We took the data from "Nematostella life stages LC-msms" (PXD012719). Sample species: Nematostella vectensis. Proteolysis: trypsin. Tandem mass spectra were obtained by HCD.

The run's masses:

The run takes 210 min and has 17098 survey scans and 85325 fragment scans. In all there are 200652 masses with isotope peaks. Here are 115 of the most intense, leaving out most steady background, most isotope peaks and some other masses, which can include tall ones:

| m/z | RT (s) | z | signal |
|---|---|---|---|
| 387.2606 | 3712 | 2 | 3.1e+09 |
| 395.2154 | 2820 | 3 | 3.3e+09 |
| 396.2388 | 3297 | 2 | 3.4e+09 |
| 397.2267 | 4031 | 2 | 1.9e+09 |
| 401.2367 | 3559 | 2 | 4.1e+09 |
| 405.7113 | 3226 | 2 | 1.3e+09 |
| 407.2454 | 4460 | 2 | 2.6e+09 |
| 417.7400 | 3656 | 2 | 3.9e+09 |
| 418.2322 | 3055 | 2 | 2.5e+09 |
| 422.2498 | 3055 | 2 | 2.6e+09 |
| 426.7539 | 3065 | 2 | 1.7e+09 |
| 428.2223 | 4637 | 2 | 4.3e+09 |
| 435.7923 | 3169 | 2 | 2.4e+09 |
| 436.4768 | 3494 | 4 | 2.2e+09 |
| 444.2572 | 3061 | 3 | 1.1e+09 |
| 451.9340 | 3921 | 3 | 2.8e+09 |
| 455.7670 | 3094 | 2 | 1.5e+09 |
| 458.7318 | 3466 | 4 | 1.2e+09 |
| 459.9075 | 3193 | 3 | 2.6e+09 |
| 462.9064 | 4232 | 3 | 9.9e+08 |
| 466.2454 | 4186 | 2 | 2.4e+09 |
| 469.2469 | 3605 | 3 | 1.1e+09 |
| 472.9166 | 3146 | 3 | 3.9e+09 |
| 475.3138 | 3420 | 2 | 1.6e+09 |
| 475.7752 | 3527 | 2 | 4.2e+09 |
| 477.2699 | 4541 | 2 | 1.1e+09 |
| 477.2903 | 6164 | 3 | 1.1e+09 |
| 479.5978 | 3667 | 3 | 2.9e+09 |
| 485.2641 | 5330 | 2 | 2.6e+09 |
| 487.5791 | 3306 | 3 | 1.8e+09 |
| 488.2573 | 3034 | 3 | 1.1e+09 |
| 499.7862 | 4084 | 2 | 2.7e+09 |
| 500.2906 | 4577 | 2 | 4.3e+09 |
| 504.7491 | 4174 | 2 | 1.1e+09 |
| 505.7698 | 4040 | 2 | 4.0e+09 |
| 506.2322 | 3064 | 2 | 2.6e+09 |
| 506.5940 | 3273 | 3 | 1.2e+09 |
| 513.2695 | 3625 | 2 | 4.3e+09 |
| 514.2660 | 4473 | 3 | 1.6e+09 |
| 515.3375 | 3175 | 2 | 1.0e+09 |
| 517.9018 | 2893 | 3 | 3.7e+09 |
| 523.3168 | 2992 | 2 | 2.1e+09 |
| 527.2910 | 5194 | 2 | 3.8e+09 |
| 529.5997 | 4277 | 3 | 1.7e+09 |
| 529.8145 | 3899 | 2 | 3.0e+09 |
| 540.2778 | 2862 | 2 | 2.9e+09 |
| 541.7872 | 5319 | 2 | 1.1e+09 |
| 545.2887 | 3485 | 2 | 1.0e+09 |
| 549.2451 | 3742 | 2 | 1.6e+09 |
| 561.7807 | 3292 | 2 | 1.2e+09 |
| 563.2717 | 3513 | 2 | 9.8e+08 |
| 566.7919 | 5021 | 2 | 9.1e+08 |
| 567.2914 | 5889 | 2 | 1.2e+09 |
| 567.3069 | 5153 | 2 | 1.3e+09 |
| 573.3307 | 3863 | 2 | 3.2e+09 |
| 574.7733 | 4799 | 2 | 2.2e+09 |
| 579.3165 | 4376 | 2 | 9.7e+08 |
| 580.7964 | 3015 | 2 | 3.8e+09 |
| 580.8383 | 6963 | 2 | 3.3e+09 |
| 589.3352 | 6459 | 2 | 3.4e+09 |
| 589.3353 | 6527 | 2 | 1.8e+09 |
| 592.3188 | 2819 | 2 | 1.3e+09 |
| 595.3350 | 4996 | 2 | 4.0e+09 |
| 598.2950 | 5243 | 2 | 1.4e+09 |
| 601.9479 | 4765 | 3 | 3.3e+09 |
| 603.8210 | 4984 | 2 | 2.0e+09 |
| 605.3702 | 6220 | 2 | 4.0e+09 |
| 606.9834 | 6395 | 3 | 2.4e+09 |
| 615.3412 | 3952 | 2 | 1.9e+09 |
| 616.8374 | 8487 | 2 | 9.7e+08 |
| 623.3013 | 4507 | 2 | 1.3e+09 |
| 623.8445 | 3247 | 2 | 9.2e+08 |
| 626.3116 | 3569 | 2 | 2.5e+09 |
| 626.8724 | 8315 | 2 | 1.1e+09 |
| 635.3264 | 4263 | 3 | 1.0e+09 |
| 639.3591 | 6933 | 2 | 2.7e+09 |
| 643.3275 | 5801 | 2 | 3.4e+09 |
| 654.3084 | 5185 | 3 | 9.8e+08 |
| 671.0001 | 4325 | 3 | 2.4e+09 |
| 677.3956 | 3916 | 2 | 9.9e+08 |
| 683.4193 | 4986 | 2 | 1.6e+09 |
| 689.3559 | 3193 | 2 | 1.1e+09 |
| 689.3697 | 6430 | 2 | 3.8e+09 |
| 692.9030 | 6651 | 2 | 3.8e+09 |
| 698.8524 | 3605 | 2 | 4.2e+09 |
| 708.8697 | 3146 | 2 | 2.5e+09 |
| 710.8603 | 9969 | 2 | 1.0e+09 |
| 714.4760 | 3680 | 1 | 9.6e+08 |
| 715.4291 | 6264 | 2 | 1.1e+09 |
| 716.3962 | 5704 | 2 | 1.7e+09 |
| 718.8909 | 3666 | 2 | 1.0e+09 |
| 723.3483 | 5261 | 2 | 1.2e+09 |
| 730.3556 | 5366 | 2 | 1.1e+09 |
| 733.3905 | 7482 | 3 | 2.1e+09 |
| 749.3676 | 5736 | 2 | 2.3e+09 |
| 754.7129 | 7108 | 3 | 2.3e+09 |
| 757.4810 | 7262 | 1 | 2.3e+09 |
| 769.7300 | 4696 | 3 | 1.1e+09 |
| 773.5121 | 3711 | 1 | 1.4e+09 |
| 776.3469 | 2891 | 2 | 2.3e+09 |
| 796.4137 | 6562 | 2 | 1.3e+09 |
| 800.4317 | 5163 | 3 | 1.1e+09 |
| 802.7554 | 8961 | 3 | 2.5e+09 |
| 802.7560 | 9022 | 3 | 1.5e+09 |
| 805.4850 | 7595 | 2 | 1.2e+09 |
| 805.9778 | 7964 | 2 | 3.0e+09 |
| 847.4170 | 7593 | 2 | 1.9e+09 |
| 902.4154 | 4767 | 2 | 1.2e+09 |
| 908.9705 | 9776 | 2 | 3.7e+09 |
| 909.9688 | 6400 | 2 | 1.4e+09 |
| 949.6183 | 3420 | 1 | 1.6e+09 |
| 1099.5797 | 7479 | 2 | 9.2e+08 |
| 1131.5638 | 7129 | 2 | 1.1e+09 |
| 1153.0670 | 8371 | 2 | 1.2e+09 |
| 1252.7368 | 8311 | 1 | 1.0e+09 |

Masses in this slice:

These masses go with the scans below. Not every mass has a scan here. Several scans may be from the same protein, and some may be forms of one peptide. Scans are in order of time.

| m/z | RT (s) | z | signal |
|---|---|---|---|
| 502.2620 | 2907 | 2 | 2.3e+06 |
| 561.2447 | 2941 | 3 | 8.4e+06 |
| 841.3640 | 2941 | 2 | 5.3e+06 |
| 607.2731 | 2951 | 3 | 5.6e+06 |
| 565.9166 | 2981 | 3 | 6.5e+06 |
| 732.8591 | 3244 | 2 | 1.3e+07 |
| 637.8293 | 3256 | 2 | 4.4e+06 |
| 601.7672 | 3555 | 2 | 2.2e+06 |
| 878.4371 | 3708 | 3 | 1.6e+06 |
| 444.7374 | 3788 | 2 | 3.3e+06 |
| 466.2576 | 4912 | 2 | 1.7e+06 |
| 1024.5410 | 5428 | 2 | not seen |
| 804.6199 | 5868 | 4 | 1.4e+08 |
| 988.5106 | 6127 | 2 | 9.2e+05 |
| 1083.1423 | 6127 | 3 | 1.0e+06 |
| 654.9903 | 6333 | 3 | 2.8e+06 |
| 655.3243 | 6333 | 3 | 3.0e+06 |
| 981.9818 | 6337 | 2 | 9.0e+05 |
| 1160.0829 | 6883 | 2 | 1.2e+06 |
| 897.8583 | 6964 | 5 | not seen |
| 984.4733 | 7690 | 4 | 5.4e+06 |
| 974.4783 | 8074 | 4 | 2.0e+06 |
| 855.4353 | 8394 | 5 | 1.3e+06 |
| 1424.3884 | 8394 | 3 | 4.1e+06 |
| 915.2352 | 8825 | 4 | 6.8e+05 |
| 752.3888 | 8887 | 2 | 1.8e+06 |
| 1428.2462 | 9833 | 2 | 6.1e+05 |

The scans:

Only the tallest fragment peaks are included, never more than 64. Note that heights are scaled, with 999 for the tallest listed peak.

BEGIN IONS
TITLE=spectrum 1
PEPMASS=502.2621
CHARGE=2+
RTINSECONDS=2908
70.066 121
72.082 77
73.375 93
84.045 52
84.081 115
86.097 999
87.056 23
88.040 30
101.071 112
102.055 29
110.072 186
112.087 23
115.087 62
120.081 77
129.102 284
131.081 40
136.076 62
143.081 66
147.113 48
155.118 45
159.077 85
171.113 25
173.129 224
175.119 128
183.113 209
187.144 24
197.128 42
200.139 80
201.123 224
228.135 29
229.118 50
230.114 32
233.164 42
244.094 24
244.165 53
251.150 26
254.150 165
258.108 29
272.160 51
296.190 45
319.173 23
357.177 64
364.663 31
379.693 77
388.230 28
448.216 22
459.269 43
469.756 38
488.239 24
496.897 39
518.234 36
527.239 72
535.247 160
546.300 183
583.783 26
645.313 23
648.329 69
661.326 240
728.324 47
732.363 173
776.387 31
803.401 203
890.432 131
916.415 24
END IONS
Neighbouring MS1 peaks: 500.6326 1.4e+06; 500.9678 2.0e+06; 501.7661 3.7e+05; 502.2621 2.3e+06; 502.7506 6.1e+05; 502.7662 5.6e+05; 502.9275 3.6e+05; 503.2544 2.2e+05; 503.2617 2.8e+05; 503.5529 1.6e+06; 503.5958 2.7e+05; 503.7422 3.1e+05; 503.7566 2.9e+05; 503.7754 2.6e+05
Best match: LSAADSANVR
Confidence: 99%
Protein: Uncharacterized protein (NEMVEDRAFT_v1g110064, A7S9M0)
Identified fragments:
immonium L/I: 86.097
y6: 661.326
b2: 201.123
a2: 173.129
b2-H2O: 183.113
y8: 803.401
y5: 546.300
y7: 732.363
b3-H2O: 254.150
y9: 890.432
y1: 175.119
internal-SA: 159.077
immonium V: 72.082
internal-AA: 143.081
internal-AA-CO: 115.087
a3: 244.165
b3: 272.160
y4: 459.269
internal-SA-CO: 131.081
internal-SAA: 230.114
immonium D: 88.040
internal-AAD: 258.108
y3: 388.230
immonium N: 87.056
immonium R-NH3: 112.087

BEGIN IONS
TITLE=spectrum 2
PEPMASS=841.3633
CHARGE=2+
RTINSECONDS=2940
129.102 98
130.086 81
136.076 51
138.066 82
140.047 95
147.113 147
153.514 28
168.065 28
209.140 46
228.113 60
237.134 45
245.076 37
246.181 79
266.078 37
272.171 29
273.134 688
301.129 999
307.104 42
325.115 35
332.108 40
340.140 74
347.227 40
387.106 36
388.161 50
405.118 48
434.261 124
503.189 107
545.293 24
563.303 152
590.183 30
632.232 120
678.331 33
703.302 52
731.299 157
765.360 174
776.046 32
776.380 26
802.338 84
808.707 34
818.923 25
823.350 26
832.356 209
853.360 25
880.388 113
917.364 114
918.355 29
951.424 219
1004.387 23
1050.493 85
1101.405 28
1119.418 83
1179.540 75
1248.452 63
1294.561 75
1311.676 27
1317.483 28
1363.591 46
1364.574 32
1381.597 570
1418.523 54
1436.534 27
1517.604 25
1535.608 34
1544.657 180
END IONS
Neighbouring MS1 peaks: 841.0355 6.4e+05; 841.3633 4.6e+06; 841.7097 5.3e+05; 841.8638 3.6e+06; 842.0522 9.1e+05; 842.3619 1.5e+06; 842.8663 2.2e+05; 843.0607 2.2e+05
Best match: HYSDEVADSDESTVK
Confidence: 99%
Protein: Proteasome subunit alpha type (NEMVEDRAFT_v1g179894, A7RMQ8)
Identified fragments:
b2: 301.129
a2: 273.134
y13: 1381.597
y9: 951.424
precursor-H2O++: 832.356
y14: 1544.657
y7: 765.360
b6: 731.299
y5: 563.303
y1: 147.113
y4: 434.261
b5: 632.232
b8: 917.364
y8: 880.388
b4: 503.189
y1-H2O: 129.102
y10: 1050.493
b7: 802.338
b10: 1119.418
y1-NH3: 130.086
y2: 246.181
y12: 1294.561
y11: 1179.540
b11: 1248.452
b13-H2O: 1418.523
a6: 703.302
immonium Y: 136.076
b3: 388.161
y13-H2O: 1363.591
internal-SDE: 332.108
y3: 347.227
internal-DE: 245.076
b14: 1535.608
y6: 678.331
y13-NH3: 1364.574
b10-H2O: 1101.405
b12-H2O: 1317.483
b13: 1436.534
b14-H2O: 1517.604
y5-H2O: 545.293
b9: 1004.387

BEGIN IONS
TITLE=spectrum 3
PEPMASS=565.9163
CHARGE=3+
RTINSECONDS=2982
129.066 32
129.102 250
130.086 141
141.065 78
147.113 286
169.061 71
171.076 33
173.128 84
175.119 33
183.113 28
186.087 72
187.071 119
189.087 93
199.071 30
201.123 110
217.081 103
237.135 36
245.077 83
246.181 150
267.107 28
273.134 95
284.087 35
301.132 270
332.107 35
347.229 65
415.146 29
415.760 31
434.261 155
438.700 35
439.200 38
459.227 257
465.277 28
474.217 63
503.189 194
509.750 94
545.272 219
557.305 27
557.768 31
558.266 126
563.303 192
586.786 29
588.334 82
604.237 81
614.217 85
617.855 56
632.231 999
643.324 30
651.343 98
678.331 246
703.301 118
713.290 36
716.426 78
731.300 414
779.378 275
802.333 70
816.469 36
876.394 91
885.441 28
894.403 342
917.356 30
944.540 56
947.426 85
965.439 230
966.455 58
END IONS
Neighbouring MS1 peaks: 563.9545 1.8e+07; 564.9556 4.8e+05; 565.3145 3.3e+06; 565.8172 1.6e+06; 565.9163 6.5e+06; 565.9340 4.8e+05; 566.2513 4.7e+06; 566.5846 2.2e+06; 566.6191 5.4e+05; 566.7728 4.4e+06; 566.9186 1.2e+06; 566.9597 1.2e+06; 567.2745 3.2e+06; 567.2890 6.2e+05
Best match: no peptide assigned

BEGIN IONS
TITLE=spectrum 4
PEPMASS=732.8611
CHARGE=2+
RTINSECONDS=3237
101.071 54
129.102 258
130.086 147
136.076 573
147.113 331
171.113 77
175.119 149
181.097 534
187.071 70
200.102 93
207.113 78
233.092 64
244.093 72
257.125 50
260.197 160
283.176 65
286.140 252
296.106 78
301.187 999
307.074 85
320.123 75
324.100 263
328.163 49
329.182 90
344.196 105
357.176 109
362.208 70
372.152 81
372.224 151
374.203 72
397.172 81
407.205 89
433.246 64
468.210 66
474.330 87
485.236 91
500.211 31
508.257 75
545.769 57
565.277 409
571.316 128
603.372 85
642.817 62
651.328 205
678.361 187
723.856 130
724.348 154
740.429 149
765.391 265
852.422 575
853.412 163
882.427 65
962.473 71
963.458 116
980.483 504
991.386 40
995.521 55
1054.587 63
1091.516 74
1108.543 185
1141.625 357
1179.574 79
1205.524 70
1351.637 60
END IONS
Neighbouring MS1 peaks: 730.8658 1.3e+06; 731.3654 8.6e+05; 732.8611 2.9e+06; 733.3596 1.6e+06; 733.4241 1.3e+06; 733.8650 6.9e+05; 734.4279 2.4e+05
Best match: YC[+57.0215]SSNLHETLLK
Confidence: 99%
Protein: PPM-type phosphatase domain-containing protein (NEMVEDRAFT_v1g213347, A7SJS2)
Identified fragments:
immonium Y: 136.076
y10: 1141.625
y1: 147.113
b2: 324.100
y1-H2O: 129.102
y11++: 651.328
y2: 260.197
precursor-NH3++: 724.348
y6: 740.429
y1-NH3: 130.086
precursor-H2O++: 723.856
y10++: 571.316
y4: 474.330
y5: 603.372
a2: 296.106
y6-NH3++: 362.208
b10: 1205.524
y9: 1054.587
y11-NH3++: 642.817
b8: 991.386

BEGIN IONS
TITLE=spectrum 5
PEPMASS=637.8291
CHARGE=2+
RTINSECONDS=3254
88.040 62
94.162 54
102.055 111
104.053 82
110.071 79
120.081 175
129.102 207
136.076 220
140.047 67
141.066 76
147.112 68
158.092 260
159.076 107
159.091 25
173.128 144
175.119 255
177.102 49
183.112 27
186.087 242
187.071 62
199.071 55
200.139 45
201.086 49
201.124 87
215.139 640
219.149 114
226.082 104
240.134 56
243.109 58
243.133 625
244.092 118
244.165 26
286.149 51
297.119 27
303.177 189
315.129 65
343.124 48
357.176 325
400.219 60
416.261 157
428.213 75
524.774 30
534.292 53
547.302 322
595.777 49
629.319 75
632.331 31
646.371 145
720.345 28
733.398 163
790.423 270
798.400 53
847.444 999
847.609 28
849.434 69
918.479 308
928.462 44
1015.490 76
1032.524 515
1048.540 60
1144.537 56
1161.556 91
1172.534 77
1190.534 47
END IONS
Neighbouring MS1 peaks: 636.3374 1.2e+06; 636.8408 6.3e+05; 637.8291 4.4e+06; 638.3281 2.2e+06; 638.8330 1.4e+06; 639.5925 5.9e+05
Best match: IENAGGSVMIQR
Confidence: 99%
Protein: PPM-type phosphatase domain-containing protein (NEMVEDRAFT_v1g213347, A7SJS2)
Identified fragments:
y8: 847.444
a2: 215.139
b2: 243.133
y10: 1032.524
b3: 357.176
y4: 547.302
y9: 918.479
y7: 790.423
y1-NH3: 158.092
y1: 175.119
internal-NA: 186.087
y2: 303.177
y6: 733.398
y3: 416.261
y5: 646.371
internal-EN: 244.092
immonium E: 102.055
internal-EN-H2O: 226.082
y11: 1161.556
immonium M: 104.053
y10-NH3: 1015.490
b4: 428.213
precursor-NH3++: 629.319
internal-ENA: 315.129
a4: 400.219
internal-NAG: 243.109
y11-NH3: 1144.537
y2-NH3: 286.149
internal-ENA-H2O: 297.119

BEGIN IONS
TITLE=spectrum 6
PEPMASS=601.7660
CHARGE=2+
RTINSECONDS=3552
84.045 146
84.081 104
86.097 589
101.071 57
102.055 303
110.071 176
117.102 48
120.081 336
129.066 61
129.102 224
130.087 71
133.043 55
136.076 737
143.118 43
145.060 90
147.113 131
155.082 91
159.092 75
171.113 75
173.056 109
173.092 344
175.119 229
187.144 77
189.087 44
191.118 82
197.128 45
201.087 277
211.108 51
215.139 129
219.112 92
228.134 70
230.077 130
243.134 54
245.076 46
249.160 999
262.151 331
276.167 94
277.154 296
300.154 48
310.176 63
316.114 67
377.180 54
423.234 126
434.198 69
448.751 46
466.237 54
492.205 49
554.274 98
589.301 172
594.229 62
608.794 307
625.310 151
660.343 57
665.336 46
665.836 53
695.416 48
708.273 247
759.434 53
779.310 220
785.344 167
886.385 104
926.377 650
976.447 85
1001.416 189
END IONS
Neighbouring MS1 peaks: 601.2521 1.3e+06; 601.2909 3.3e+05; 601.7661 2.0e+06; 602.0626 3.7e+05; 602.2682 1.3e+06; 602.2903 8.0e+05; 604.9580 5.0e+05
Best match: YIFANC[+57.0215]GDSR
Confidence: 99%
Protein: PPM-type phosphatase domain-containing protein (NEMVEDRAFT_v1g213347, A7SJS2)
Identified fragments:
a2: 249.160
immonium Y: 136.076
y8: 926.377
immonium L/I: 86.097
immonium F: 120.081
y2: 262.151
b2: 277.154
y6: 708.273
y1: 175.119
y7: 779.310
internal-GD: 173.056
internal-FA: 219.112
internal-GD-CO: 145.060
internal-FA-CO: 191.118
y4: 434.198
y5: 594.229
immonium C(cam): 133.043
y3: 377.180

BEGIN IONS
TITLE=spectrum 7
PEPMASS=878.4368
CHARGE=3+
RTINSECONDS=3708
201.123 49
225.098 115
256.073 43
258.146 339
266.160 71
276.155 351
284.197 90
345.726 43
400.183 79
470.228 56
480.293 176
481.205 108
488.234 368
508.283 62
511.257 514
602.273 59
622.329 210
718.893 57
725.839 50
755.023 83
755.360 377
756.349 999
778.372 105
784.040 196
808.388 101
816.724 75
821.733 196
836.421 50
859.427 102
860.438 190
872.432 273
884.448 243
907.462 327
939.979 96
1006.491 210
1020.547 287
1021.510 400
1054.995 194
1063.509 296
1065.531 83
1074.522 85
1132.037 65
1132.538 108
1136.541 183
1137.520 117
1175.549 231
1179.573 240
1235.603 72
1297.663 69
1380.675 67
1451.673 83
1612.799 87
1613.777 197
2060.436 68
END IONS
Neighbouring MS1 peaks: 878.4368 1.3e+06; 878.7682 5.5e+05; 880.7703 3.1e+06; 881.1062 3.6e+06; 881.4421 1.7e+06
Best match: GILSHNGEVIYNTVDHKPGNPDEK
Confidence: 99%
Protein: PPM-type phosphatase domain-containing protein (NEMVEDRAFT_v1g213347, A7SJS2)
Identified fragments:
y7: 756.349
y9++: 511.257
y9: 1021.510
y4: 488.234
y2: 276.155
y2-H2O: 258.146
b9: 907.462
y19++: 1063.509
b10: 1020.547
precursor-H2O+++: 872.432
y8: 884.448
b22++: 1179.573
y21++: 1175.549
b6: 622.329
y18++: 1006.491
y14: 1613.777
y22+++: 821.733
y21+++: 784.040
y19-NH3++: 1054.995
y10: 1136.541
a5: 480.293
internal-SH: 225.098
internal-PGNPD: 481.205
y20++ M+1: 1132.538
y23+++: 859.427
b8: 808.388
b3: 284.197
b15: 1612.799
internal-NGEV: 400.183
y11: 1235.603
internal-HK: 266.160
b12: 1297.663
b13-H2O: 1380.675
y20++: 1132.037
b5: 508.283
y5: 602.273
y4-H2O: 470.228
y13++: 725.839
internal-LS: 201.123

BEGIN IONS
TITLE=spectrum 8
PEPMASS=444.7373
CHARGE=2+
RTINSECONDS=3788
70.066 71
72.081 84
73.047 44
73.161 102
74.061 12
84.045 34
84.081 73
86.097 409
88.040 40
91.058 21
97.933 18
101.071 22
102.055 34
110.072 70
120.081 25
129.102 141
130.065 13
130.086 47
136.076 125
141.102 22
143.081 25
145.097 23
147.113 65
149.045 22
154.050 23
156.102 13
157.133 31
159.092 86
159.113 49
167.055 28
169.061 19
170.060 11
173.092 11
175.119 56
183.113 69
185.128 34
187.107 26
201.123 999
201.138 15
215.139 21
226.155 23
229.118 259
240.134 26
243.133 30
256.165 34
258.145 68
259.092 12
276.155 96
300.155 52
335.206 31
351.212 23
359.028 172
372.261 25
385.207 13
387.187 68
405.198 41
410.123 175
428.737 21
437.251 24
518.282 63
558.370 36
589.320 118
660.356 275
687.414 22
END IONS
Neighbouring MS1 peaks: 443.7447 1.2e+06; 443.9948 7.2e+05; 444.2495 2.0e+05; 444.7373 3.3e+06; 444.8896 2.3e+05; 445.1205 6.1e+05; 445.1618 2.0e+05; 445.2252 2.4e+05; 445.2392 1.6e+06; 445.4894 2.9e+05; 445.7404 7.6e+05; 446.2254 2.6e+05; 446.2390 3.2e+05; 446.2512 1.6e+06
Best match: unknown

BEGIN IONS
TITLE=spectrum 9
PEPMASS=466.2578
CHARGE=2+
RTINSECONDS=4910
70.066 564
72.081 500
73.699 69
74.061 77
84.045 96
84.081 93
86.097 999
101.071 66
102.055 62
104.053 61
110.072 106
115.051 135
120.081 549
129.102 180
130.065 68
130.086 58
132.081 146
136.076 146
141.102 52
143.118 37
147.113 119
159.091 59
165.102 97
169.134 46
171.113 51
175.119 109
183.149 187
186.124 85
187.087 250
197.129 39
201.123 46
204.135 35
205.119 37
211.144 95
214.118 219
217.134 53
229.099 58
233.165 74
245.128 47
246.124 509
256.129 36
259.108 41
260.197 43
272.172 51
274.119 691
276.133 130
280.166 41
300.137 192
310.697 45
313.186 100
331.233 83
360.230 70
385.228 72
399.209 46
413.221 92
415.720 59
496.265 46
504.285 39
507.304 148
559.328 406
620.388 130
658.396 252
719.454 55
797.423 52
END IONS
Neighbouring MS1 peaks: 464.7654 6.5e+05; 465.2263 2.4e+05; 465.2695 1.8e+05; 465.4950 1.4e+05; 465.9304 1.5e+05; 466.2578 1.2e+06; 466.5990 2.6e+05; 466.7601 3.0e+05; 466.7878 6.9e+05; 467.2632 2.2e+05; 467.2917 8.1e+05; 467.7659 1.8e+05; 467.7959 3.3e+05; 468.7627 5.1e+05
Best match: SWVPMAIK
Confidence: 99%
Protein: Uncharacterized protein (NEMVEDRAFT_v1g224252, A7T9Q4)
Identified fragments:
immonium L/I: 86.097
b2: 274.119
immonium P: 70.066
a2: 246.124
immonium V: 72.081
y5: 559.328
y6: 658.396
internal-PMA: 300.137
y1-H2O: 129.102
y1: 147.113
immonium K-NH3: 84.081
internal-PMAI: 413.221
y3: 331.233
immonium M: 104.053
immonium W: 159.091
y1-NH3: 130.086
internal-PM: 229.099
internal-VPMA: 399.209
internal-VP-CO: 169.134
y2: 260.197
y5++: 280.166
internal-VP: 197.129

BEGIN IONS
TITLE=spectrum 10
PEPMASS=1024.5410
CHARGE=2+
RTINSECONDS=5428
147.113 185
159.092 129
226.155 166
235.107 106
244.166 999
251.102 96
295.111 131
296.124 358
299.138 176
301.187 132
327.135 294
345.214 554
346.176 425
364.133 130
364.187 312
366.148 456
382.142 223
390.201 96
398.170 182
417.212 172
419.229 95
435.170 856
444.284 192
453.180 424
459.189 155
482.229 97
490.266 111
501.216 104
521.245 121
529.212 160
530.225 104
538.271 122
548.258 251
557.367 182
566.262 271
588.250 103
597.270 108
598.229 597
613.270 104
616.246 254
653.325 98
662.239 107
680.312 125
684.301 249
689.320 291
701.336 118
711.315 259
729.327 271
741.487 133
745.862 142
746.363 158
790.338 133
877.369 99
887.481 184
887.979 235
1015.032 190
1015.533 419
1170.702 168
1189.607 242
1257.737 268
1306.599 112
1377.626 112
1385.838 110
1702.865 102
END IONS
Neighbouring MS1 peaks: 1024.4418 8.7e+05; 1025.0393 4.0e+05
Best match: WSSGEDKSGSTAIALLVTPK selected as M+1
Confidence: 99%
Protein: PPM-type phosphatase domain-containing protein (NEMVEDRAFT_v1g213347, A7SJS2)
Identified fragments:
y2: 244.166
y3: 345.214
precursor-NH3++: 1015.533
b14++: 689.320
y13: 1257.737
y18++ M+1: 887.979
y4: 444.284
precursor-H2O++: 1015.032
y1: 147.113
y18++: 887.481
y5: 557.367
y12: 1170.702
y2-H2O: 226.155
b5-H2O: 529.212
b15++ M+1: 746.363
b15++: 745.862
y7: 741.487
b7: 790.338
immonium W: 159.092
b14-H2O++: 680.312
b14: 1377.626
b13: 1306.599
y14: 1385.838
b6: 662.239
b12-H2O++: 588.250
b17: 1702.865
b8: 877.369

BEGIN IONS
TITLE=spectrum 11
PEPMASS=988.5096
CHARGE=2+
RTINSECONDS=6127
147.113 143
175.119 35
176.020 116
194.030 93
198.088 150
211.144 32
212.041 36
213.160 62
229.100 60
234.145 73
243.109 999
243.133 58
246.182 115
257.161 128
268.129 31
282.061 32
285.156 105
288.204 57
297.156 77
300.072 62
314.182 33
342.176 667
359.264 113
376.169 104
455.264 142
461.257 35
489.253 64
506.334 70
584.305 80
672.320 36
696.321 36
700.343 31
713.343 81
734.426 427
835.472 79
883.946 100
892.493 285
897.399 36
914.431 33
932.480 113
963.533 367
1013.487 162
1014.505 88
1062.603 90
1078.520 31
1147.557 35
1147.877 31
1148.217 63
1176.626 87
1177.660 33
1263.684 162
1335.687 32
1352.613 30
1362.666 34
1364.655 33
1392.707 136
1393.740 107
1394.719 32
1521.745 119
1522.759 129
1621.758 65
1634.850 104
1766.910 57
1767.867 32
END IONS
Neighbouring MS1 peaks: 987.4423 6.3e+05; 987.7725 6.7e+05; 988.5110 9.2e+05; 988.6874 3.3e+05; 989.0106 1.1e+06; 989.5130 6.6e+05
Best match: [+57.0215]-GQVLEESNVAGTPMFIVK
Confidence: 75%
Protein: Tr-type G domain-containing protein (NEMVEDRAFT_v1g162182, A7RSB9), if the peptide is right
Identified fragments:
b2: 243.109
b3: 342.176
y6: 734.426
y9: 963.533
y8: 892.493
y12: 1263.684
b9: 1013.487
y1: 147.113
b4: 455.264
y13: 1392.707
y14 M+1: 1522.759
y14: 1521.745
y2: 246.182
y3: 359.264
internal-NVA: 285.156
y15: 1634.850
internal-PMF: 376.169
y10: 1062.603
y11: 1176.626
b6: 713.343
b5: 584.305
y7: 835.472
y4: 506.334
internal-PMFI: 489.253
internal-VL: 213.160
internal-PM: 229.100
internal-LE: 243.133
b6-NH3: 696.321
b8-NH3: 897.399
a3: 314.182
b8: 914.431

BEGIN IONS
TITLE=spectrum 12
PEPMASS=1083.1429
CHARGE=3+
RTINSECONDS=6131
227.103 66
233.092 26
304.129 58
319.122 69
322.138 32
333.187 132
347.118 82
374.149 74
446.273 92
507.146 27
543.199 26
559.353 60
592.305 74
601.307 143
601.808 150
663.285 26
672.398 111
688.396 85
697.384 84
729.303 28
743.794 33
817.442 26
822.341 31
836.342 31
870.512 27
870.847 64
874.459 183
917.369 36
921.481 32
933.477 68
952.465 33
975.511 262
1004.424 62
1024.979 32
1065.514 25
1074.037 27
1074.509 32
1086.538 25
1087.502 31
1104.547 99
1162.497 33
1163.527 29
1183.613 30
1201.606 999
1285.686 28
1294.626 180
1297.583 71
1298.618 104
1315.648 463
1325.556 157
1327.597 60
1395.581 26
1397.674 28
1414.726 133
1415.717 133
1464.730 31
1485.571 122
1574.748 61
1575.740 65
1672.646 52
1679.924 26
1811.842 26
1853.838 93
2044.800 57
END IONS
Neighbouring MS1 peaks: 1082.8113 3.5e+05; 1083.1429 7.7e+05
Best match: AGSEYGSMEEAFKGAVDEAN[+0.9840]SRASVHTQC[+57.0215]R selected as M+2
Confidence: 25%
Protein: Protein kinase C and casein kinase substrate in neurons protein 1 (NEMVEDRAFT_v1g229120, A7S0K6), if the peptide is right
Identified fragments:
y10: 1201.606
y10++ M+1: 601.808
y10++: 601.307
y11-H2O: 1298.618
y23++: 1297.583

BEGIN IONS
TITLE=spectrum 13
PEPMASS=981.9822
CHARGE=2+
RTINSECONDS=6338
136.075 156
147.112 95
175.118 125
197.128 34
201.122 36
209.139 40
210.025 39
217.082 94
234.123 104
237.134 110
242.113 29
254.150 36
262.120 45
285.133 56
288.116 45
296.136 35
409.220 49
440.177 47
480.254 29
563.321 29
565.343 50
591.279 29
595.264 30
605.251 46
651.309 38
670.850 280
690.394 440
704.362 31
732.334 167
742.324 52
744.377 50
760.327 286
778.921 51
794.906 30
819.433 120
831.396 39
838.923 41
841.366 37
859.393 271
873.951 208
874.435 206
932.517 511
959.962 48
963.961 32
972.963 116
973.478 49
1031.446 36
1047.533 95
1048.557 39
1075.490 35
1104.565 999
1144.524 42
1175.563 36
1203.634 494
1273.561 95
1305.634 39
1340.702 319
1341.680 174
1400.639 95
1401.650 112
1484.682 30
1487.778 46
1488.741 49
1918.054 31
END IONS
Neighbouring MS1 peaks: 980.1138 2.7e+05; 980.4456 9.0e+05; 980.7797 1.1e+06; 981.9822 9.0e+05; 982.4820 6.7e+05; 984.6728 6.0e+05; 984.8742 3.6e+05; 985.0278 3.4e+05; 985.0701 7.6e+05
Best match: TDASTFHVGDLEPLAFSR
Confidence: 99%
Protein: BTB domain-containing protein (NEMVEDRAFT_v1g241477, A7RY38)
Identified fragments:
y10: 1104.565
y8: 932.517
y11: 1203.634
y6: 690.394
y12: 1340.702
b7: 760.327
y12++: 670.850
b8: 859.393
y16++: 873.951
a7: 732.334
y1: 175.118
y7: 819.433
precursor-H2O++: 972.963
internal-HV: 237.134
y9: 1047.533
b12: 1273.561
b2: 217.082
internal-FH: 285.133
b7-H2O: 742.324
y13++: 744.377
y3: 409.220
precursor-NH3++: 973.478
y13: 1487.778
b6-H2O: 605.251
b3: 288.116
b11: 1144.524
internal-HV-CO: 209.139
a8: 831.396
b10: 1031.446
y14++: 794.906
y4: 480.254

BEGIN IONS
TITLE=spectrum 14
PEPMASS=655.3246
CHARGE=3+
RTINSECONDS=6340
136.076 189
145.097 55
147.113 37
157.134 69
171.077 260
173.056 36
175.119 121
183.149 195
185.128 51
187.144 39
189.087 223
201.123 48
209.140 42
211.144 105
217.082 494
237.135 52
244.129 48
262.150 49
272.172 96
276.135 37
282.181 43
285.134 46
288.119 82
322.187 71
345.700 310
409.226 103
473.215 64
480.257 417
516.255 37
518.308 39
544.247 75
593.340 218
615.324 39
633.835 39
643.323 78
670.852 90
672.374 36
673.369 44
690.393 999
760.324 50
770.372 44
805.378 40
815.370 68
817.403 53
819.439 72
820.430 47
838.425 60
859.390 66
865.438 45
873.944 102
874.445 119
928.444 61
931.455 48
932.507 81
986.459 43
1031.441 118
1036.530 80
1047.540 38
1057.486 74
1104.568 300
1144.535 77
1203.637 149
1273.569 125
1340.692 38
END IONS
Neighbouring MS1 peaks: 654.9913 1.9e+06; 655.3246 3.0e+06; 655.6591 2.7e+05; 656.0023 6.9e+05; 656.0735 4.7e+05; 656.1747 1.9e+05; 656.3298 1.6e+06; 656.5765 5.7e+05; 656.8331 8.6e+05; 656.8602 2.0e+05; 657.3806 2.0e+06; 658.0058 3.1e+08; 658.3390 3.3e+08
Best match: TDASTFHVGDLEPLAFSR selected as M+1
Confidence: 99%
Protein: BTB domain-containing protein (NEMVEDRAFT_v1g241477, A7RY38)
Identified fragments:
y6: 690.393
b2: 217.082
y4: 480.257
y6++: 345.700
y10: 1104.568
a2: 189.087
y5: 593.340
internal-PL-CO: 183.149
y11: 1203.637
b12: 1273.569
y1: 175.119
y16++ M+1: 874.445
b10: 1031.441
internal-PL: 211.144
y16++: 873.944
y12++: 670.852
b3: 288.119
b11: 1144.535
y7: 819.439
internal-LA-CO: 157.134
b8: 859.390
internal-STFH: 473.215
y15++: 838.425
internal-HV: 237.135
internal-LA: 185.128
b7: 760.324
y2: 262.150
y17++: 931.455
internal-FH: 285.134
y16-NH3++: 865.438
y6-NH3: 673.369
internal-PLA: 282.181
internal-HV-CO: 209.140
y9: 1047.540
y12: 1340.692
internal-GD: 173.056

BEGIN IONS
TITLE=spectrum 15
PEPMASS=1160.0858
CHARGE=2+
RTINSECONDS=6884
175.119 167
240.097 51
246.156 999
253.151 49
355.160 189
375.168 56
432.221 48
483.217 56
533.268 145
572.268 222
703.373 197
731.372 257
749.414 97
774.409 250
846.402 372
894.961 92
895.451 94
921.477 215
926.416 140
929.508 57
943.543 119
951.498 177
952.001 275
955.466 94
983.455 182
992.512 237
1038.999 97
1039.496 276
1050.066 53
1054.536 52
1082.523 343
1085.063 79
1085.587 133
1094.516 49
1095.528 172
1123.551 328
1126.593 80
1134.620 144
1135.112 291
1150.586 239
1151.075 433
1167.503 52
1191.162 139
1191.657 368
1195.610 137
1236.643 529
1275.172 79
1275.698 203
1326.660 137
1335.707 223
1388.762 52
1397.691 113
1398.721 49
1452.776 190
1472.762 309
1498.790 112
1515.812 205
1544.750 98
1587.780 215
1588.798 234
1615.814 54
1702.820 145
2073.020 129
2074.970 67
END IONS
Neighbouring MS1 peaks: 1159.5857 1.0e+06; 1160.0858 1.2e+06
Best match: KIC[+57.0215]TLDDHVLMAFAGLTADAR selected as M+1
Confidence: 99%
Protein: Proteasome subunit alpha type (NEMVEDRAFT_v1g179894, A7RMQ8)
Identified fragments:
y2: 246.156
y12: 1236.643
precursor-NH3++: 1151.075
b7: 846.402
b9: 1082.523
y11: 1123.551
y14: 1472.762
y19++ M+1: 1039.496
b6: 731.372
y8: 774.409
precursor-H2O++: 1150.586
y10: 992.512
y13: 1335.707
y15: 1587.780
y9: 921.477
y7: 703.373
b8: 983.455
y20++: 1095.528
y1: 175.119
y5: 533.268
y16: 1702.820
b10: 1195.610
b11: 1326.660
b19: 2073.020
b12: 1397.691
b13: 1544.750
y19++: 1038.999
a8: 955.466
internal-IC[+57.0215]T: 375.168
b14: 1615.814
a9: 1054.536
y4: 432.221

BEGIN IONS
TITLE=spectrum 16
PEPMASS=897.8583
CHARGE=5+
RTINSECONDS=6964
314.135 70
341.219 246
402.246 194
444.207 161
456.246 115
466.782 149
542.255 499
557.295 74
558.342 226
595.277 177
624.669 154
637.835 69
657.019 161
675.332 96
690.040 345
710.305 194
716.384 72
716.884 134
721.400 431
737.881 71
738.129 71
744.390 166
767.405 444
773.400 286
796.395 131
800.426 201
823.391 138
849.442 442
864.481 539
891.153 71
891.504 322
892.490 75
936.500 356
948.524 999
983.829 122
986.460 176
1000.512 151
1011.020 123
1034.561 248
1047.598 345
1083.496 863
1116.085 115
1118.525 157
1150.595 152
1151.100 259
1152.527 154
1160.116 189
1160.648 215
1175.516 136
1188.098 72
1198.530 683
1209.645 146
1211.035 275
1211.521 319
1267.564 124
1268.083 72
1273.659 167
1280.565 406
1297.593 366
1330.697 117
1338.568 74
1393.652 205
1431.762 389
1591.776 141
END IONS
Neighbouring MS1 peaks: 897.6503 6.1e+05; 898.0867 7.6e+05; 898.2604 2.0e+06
Best match: RVLYAC[+57.0215]M[+15.9949]LTAK[+43.0058]PC[+57.0215]LLEPVYSVEIQC[+57.0215]PESAVGGIYGVLNR
Confidence: 25%
Close rivals: [+43.0058]-RVLYAC[+57.0215]M[+15.9949]LTAKPC[+57.0215]LLEPVYSVEIQC[+57.0215]PESAVGGIYGVLNR (confidence 10%)
Protein: Tr-type G domain-containing protein (NEMVEDRAFT_v1g162182, A7RSB9), if the peptide is right
Identified fragments, taking the likeliest candidate:
y9: 948.524
y6: 721.400
y14: 1431.762
y10: 1047.598
y8: 891.504
y5: 558.342
y3: 402.246
y15: 1591.776
y15++: 796.395
b11-NH3++: 675.332
y14++: 716.384
internal-PES: 314.135

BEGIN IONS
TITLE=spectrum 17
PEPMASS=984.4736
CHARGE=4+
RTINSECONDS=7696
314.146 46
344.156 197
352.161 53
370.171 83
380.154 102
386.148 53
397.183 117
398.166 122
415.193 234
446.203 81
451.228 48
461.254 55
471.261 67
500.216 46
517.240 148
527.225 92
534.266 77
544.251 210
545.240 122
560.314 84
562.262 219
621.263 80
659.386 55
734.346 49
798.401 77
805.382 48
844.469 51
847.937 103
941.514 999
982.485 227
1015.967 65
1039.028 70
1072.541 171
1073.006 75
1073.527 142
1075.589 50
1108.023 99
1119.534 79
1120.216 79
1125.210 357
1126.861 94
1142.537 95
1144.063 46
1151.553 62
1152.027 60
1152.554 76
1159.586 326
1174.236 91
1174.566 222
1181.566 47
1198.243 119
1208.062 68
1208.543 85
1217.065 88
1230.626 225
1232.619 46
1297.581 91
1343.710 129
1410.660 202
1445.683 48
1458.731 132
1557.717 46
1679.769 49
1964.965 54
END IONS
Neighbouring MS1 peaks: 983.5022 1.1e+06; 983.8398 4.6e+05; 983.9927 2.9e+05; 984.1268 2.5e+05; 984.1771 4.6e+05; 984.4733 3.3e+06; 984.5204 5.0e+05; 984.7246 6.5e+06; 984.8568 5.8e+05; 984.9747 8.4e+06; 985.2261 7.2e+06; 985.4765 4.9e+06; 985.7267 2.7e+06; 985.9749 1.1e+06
Best match: TGGQAFPQC[+57.0215]VFDHWQVLPGDVHDLASMPGQVVANTR
Confidence: 90%
Protein: Tr-type G domain-containing protein (NEMVEDRAFT_v1g162182, A7RSB9)
Identified fragments:
y9: 941.514
y30+++: 1125.210
y11: 1159.586
b5: 415.193
y19++: 982.485
y12: 1230.626
y31+++ M+1: 1174.566
b6: 562.262
b6-H2O: 544.251
b4: 344.156
y14: 1458.731
y13: 1343.710
b6-NH3: 545.240
b5-NH3: 398.166
b5-H2O: 397.183
y16++: 847.937
y31+++: 1174.236
y5: 560.314
internal-PGDVHD: 621.263
y15++: 798.401
a6: 534.266
y20++: 1039.028
y9++: 471.261
y6: 659.386
internal-DVH: 352.161
internal-PQC[+57.0215]: 386.148
y8: 844.469
b31-NH3++: 1679.769
internal-GGQA: 314.146

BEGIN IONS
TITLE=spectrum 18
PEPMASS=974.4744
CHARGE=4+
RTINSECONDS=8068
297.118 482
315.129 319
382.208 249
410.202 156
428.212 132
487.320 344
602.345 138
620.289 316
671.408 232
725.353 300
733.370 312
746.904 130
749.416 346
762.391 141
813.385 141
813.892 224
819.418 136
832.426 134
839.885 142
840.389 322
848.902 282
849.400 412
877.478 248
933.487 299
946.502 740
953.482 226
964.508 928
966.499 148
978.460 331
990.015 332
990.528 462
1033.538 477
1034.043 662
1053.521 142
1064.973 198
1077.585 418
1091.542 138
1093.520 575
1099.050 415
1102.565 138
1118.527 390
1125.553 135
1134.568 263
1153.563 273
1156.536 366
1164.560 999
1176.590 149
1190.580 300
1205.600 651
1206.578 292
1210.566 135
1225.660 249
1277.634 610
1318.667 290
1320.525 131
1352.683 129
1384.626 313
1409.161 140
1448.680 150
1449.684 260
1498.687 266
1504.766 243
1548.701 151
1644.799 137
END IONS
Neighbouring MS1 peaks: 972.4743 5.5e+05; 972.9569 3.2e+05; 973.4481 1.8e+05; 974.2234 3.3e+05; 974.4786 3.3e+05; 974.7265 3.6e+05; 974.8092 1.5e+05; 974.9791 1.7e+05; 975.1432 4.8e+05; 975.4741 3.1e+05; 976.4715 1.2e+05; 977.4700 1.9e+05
Best match: EANLLNSIHDNFEQAMSSPANKEQFLSQFDQIVK selected as M+2
Confidence: 55%
Close rivals: EANLLNSIHDN[+0.9840]FEQAMSSPANKEQFLSQFDQIVK selected as M+1 (confidence 20%); EANLLN[+0.9840]SIHDNFEQAMSSPANKEQFLSQFDQIVK selected as M+1 (confidence 15%)
Protein: Coiled-coil domain-containing protein 93 (NEMVEDRAFT_v1g90329, A7RQW5)
Identified fragments, taking the likeliest candidate:
y8: 964.508
y16++: 946.502
y18++ M+1: 1034.043
b3-H2O: 297.118
y18++: 1033.538
y9: 1077.585
y19++: 1099.050
b15++ M+1: 849.400
y6: 749.416
y4: 487.320
y17++: 990.015
b15-NH3++: 840.389
b3: 315.129
b7-NH3: 725.353
b22++: 1206.578
b15++: 848.902
y20++: 1134.568
y7: 877.478
b14++ M+1: 813.892
b4-H2O: 410.202
b15-H2O++: 839.885
b14++: 813.385
y5: 602.345
y20-H2O++: 1125.553
b4: 428.212

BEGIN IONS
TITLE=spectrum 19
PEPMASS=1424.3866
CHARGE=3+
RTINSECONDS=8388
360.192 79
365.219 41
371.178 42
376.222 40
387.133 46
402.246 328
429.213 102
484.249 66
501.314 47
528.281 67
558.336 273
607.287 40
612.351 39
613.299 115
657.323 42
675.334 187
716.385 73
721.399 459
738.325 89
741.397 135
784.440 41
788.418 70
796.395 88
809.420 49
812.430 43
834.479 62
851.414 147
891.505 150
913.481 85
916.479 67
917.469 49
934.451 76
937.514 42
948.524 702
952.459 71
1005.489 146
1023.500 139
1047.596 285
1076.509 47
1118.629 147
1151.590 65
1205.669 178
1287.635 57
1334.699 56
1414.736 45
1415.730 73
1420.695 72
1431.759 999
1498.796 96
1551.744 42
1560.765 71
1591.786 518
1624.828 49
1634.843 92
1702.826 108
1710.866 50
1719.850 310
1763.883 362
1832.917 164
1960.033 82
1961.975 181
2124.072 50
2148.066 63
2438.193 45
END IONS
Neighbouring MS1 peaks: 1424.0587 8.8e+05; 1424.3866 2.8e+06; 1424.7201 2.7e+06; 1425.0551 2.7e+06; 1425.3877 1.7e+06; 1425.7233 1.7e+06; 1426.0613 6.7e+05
Best match: VLYAC[+57.0215]MLTAKPC[+57.0215]LLEPVYSVEIQC[+57.0215]PESAVGGIYGVLNR selected as M+1
Confidence: 98%
Protein: Tr-type G domain-containing protein (NEMVEDRAFT_v1g162182, A7RSB9)
Identified fragments:
y14: 1431.759
y9: 948.524
y15: 1591.786
y6: 721.399
b15: 1763.883
y3: 402.246
y16: 1719.850
y10: 1047.596
y5: 558.336
internal-PVYSVE: 675.334
y18: 1961.975
y12: 1205.669
y17: 1832.917
y8: 891.505
b7: 851.414
y11: 1118.629
b9-H2O: 1005.489
b9: 1023.500
internal-PC[+57.0215]LLE: 613.299
y16-NH3: 1702.826
b14: 1634.843
b6: 738.325
y15++: 796.395
b17: 1960.033
internal-PVY: 360.192
b8-H2O: 934.451
y14++: 716.385
y14-NH3 M+1: 1415.730
b8: 952.459
b10: 1151.590
y20: 2148.066
y7: 834.479
y13: 1334.699
b14-NH3++: 809.420
y4: 501.314
internal-C[+57.0215]PE: 387.133
y14-NH3: 1414.736
b21: 2438.193
y28-NH3++: 1551.744
b3: 376.222
b5: 607.287

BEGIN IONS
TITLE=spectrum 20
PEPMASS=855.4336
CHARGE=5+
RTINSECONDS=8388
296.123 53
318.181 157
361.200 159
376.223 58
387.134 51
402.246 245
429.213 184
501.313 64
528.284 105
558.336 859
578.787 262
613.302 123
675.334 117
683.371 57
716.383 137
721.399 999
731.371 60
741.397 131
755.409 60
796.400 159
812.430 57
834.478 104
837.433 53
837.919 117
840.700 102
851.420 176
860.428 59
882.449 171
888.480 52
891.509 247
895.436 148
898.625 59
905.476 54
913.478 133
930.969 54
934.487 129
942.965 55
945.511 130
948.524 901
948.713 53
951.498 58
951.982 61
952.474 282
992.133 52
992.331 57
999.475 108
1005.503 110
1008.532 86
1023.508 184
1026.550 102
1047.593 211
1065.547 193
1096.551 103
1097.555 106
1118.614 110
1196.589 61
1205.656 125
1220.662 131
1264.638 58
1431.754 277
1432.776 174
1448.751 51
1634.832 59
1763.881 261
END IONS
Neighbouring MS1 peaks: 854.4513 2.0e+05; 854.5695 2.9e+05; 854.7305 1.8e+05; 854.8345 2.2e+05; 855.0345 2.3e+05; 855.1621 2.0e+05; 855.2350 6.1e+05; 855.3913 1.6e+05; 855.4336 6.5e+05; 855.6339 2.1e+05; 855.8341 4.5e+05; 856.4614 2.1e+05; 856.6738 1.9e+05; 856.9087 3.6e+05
Best match: VLYAC[+57.0215]MLTAKPC[+57.0215]LLEPVYSVEIQC[+57.0215]PESAVGGIYGVLNR selected as M+3
Confidence: 95%
Protein: Tr-type G domain-containing protein (NEMVEDRAFT_v1g162182, A7RSB9)
Identified fragments:
y6: 721.399
y9: 948.524
y5: 558.336
b8: 952.474
y14: 1431.754
b15: 1763.881
y8: 891.509
y3: 402.246
y10: 1047.593
y20-H2O++: 1065.547
b9: 1023.508
b7: 851.420
b15++: 882.449
y6++: 361.200
y15++: 796.400
y14++: 716.383
y12: 1205.656
internal-PC[+57.0215]LLE: 613.302
internal-PVYSVE: 675.334
y11: 1118.614
b9-H2O: 1005.503
y7: 834.478
b19-H2O++: 1096.551
y4: 501.313
y22-H2O++: 1196.589
y16++: 860.428
b14: 1634.832
b3: 376.223
b16++: 930.969
internal-C[+57.0215]PE: 387.134

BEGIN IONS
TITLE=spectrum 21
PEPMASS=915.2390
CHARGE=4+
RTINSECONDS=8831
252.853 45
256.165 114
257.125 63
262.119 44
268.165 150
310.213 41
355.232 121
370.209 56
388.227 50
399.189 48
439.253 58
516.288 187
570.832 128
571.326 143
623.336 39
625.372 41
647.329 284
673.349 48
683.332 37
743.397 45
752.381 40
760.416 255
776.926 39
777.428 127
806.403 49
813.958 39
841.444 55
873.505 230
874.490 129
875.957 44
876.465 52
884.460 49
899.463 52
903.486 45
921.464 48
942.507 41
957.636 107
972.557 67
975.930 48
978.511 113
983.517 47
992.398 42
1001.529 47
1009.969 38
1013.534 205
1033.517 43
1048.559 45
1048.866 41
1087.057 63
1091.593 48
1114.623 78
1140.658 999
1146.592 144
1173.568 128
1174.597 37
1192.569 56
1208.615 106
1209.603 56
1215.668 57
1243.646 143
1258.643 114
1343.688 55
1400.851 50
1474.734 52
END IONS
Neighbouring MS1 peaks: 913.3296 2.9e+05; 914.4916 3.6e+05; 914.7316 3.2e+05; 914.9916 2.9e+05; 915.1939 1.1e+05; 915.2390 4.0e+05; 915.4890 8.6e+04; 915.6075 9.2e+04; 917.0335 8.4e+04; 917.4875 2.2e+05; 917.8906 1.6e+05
Best match: NKETSLKEALEPLVEC[+57.0215]IAFNEVPAVLLMQNVR selected as M+3
Confidence: 95%
Protein: BTB domain-containing protein (NEMVEDRAFT_v1g241477, A7RY38)
Identified fragments:
y10: 1140.658
y5: 647.329
y6: 760.416
y7: 873.505
b18++: 1013.534
y4: 516.288
internal-VPA: 268.165
b11: 1243.646
y10++: 570.832
b14++ M+1: 777.428
y17-H2O++: 978.511
b21++: 1208.615
b10: 1114.623
y8: 972.557
b19++: 1087.057
internal-EPLV: 439.253
b15++: 841.444
y3: 388.227
b16++: 921.464
b6: 673.349
b9-H2O: 983.517
b9: 1001.529
y6-NH3: 743.397
internal-FN: 262.119
internal-PLV: 310.213
internal-PAVLLM: 625.372
b14++: 776.926

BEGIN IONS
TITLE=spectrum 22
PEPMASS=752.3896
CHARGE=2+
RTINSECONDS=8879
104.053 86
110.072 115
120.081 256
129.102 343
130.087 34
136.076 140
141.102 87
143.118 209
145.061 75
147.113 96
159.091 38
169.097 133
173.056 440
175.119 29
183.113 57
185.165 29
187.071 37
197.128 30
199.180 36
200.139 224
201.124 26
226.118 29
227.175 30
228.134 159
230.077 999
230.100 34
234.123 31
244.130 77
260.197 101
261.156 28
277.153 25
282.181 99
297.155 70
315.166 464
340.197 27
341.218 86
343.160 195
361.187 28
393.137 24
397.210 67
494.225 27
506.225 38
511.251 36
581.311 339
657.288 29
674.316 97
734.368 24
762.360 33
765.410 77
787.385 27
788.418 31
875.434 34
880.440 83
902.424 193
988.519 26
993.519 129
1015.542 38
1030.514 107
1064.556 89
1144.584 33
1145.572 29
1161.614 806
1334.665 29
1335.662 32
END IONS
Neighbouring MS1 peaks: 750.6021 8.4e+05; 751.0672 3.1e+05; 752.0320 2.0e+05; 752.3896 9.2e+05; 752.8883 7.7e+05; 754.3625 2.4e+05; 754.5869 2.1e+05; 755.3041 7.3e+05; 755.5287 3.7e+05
Best match: [+43.0058]-EGIPALDNYLDKL
Confidence: 90%
Protein: Tr-type G domain-containing protein (NEMVEDRAFT_v1g162182, A7RSB9)
Identified fragments:
b2: 230.077
y10: 1161.614
a3: 315.166
b1: 173.056
y10++: 581.311
b3: 343.160
immonium Y: 136.076
internal-PA: 169.097
y8: 993.519
y2: 260.197
internal-IPA: 282.181
internal-PALDNY: 674.316
y9: 1064.556
internal-PA-CO: 141.102
y7: 880.440
internal-DK: 244.130
y6: 765.410
a1: 145.061
internal-PALD: 397.210
internal-LDNY: 506.225
b5: 511.251
y10-NH3: 1144.584
internal-YL: 277.153
internal-DNY: 393.137

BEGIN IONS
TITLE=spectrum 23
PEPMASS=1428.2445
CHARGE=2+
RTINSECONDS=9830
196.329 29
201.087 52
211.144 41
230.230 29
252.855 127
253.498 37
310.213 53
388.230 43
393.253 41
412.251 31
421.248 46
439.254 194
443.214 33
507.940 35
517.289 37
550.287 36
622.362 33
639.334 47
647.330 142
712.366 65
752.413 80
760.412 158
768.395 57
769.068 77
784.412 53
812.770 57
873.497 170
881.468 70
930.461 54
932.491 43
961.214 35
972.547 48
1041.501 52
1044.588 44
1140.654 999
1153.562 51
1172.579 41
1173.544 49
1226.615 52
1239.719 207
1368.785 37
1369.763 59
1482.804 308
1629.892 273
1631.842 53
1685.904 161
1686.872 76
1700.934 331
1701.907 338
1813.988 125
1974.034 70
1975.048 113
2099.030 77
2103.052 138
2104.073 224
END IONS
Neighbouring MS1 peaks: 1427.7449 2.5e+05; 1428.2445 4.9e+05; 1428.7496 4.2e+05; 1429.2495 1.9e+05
Best match: EALEPLVEC[+57.0215]IAFNEVPAVLLMQNVR selected as M+1
Confidence: 98%
Protein: BTB domain-containing protein (NEMVEDRAFT_v1g241477, A7RY38)
Identified fragments:
y10: 1140.654
y15: 1700.934
y13: 1482.804
y14: 1629.892
y18 M+1: 2104.073
y11: 1239.719
internal-EPLV: 439.254
y7: 873.497
y6: 760.412
y5: 647.330
y18: 2103.052
y16: 1813.988
y17 M+1: 1975.048
b7: 752.413
y17: 1974.034
b8: 881.468
internal-PLVEC[+57.0215]I: 712.366
internal-PLV: 310.213
b9: 1041.501
b2: 201.087
y8: 972.547
y3: 388.230
internal-PL: 211.144
y12: 1368.785
b4: 443.214

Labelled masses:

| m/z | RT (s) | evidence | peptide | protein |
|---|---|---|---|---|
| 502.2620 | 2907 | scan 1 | LSAADSANVR | Uncharacterized protein (A7S9M0) |
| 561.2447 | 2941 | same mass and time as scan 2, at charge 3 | HYSDEVADSDESTVK | Proteasome subunit alpha type (A7RMQ8) |
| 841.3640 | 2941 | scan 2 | HYSDEVADSDESTVK | Proteasome subunit alpha type (A7RMQ8) |
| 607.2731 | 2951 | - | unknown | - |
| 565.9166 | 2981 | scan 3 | unknown | - |
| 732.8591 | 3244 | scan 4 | YC[+57.0215]SSNLHETLLK | PPM-type phosphatase domain-containing protein (A7SJS2) |
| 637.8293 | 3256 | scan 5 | IENAGGSVMIQR | PPM-type phosphatase domain-containing protein (A7SJS2) |
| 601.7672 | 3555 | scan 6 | YIFANC[+57.0215]GDSR | PPM-type phosphatase domain-containing protein (A7SJS2) |
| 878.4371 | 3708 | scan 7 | GILSHNGEVIYNTVDHKPGNPDEK | PPM-type phosphatase domain-containing protein (A7SJS2) |
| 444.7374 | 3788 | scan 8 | unknown | - |
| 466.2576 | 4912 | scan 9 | SWVPMAIK | Uncharacterized protein (A7T9Q4) |
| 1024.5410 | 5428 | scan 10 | WSSGEDKSGSTAIALLVTPK selected as M+1 | PPM-type phosphatase domain-containing protein (A7SJS2) |
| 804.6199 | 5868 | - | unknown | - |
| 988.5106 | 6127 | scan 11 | [+57.0215]-GQVLEESNVAGTPMFIVK (uncertain) | Tr-type G domain-containing protein (A7RSB9), if the peptide is right |
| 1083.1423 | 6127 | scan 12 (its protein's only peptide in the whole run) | AGSEYGSMEEAFKGAVDEAN[+0.9840]SRASVHTQC[+57.0215]R selected as M+2 (only a guess) | Protein kinase C and casein kinase substrate in neurons protein 1 (A7S0K6), if the peptide is right (rests on one peptide) |
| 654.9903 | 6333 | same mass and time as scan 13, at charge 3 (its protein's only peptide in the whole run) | TDASTFHVGDLEPLAFSR | BTB domain-containing protein (A7RY38) (rests on one peptide) |
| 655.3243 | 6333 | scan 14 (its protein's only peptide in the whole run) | TDASTFHVGDLEPLAFSR selected as M+1 | BTB domain-containing protein (A7RY38) (rests on one peptide) |
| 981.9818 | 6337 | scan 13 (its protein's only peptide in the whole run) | TDASTFHVGDLEPLAFSR | BTB domain-containing protein (A7RY38) (rests on one peptide) |
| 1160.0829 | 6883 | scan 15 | KIC[+57.0215]TLDDHVLMAFAGLTADAR selected as M+1 | Proteasome subunit alpha type (A7RMQ8) |
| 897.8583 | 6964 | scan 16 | RVLYAC[+57.0215]M[+15.9949]LTAK[+43.0058]PC[+57.0215]LLEPVYSVEIQC[+57.0215]PESAVGGIYGVLNR (only a guess) | Tr-type G domain-containing protein (A7RSB9), if the peptide is right |
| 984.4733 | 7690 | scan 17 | TGGQAFPQC[+57.0215]VFDHWQVLPGDVHDLASMPGQVVANTR | Tr-type G domain-containing protein (A7RSB9) |
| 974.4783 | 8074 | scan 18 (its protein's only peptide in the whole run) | EANLLNSIHDNFEQAMSSPANKEQFLSQFDQIVK selected as M+2 (uncertain) | Coiled-coil domain-containing protein 93 (A7RQW5) (rests on one peptide) |
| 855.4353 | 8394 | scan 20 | VLYAC[+57.0215]MLTAKPC[+57.0215]LLEPVYSVEIQC[+57.0215]PESAVGGIYGVLNR selected as M+3 | Tr-type G domain-containing protein (A7RSB9) |
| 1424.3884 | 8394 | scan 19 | VLYAC[+57.0215]MLTAKPC[+57.0215]LLEPVYSVEIQC[+57.0215]PESAVGGIYGVLNR selected as M+1 | Tr-type G domain-containing protein (A7RSB9) |
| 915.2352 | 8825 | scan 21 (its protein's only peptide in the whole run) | NKETSLKEALEPLVEC[+57.0215]IAFNEVPAVLLMQNVR selected as M+3 | BTB domain-containing protein (A7RY38) (rests on one peptide) |
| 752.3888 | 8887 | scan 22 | [+43.0058]-EGIPALDNYLDKL | Tr-type G domain-containing protein (A7RSB9) |
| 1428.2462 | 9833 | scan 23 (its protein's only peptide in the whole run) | EALEPLVEC[+57.0215]IAFNEVPAVLLMQNVR selected as M+1 | BTB domain-containing protein (A7RY38) (rests on one peptide) |

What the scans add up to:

- Scans 2 and 15: 2 peptides of Proteasome subunit alpha type (NEMVEDRAFT_v1g179894, A7RMQ8). These scans cover residues 63-83 and 177-191 of its 255 residues.
- Scans 4, 5, 6, 7 and 10: 5 peptides of PPM-type phosphatase domain-containing protein (NEMVEDRAFT_v1g213347, A7SJS2). These scans cover residues 70-81, 122-141, 143-176 and 179-190 of its 358 residues.
- Scans 13, 14, 21 and 23: 3 peptides of BTB domain-containing protein (NEMVEDRAFT_v1g241477, A7RY38). These scans cover residues 116-133 and 261-292 of its 342 residues.
- Scans 17, 19, 20 and 22: 3 peptides of Tr-type G domain-containing protein (NEMVEDRAFT_v1g162182, A7RSB9). These scans cover residues 701-738, 777-812 and 819-831 of its 831 residues. Scans 11 and 16 may belong here too.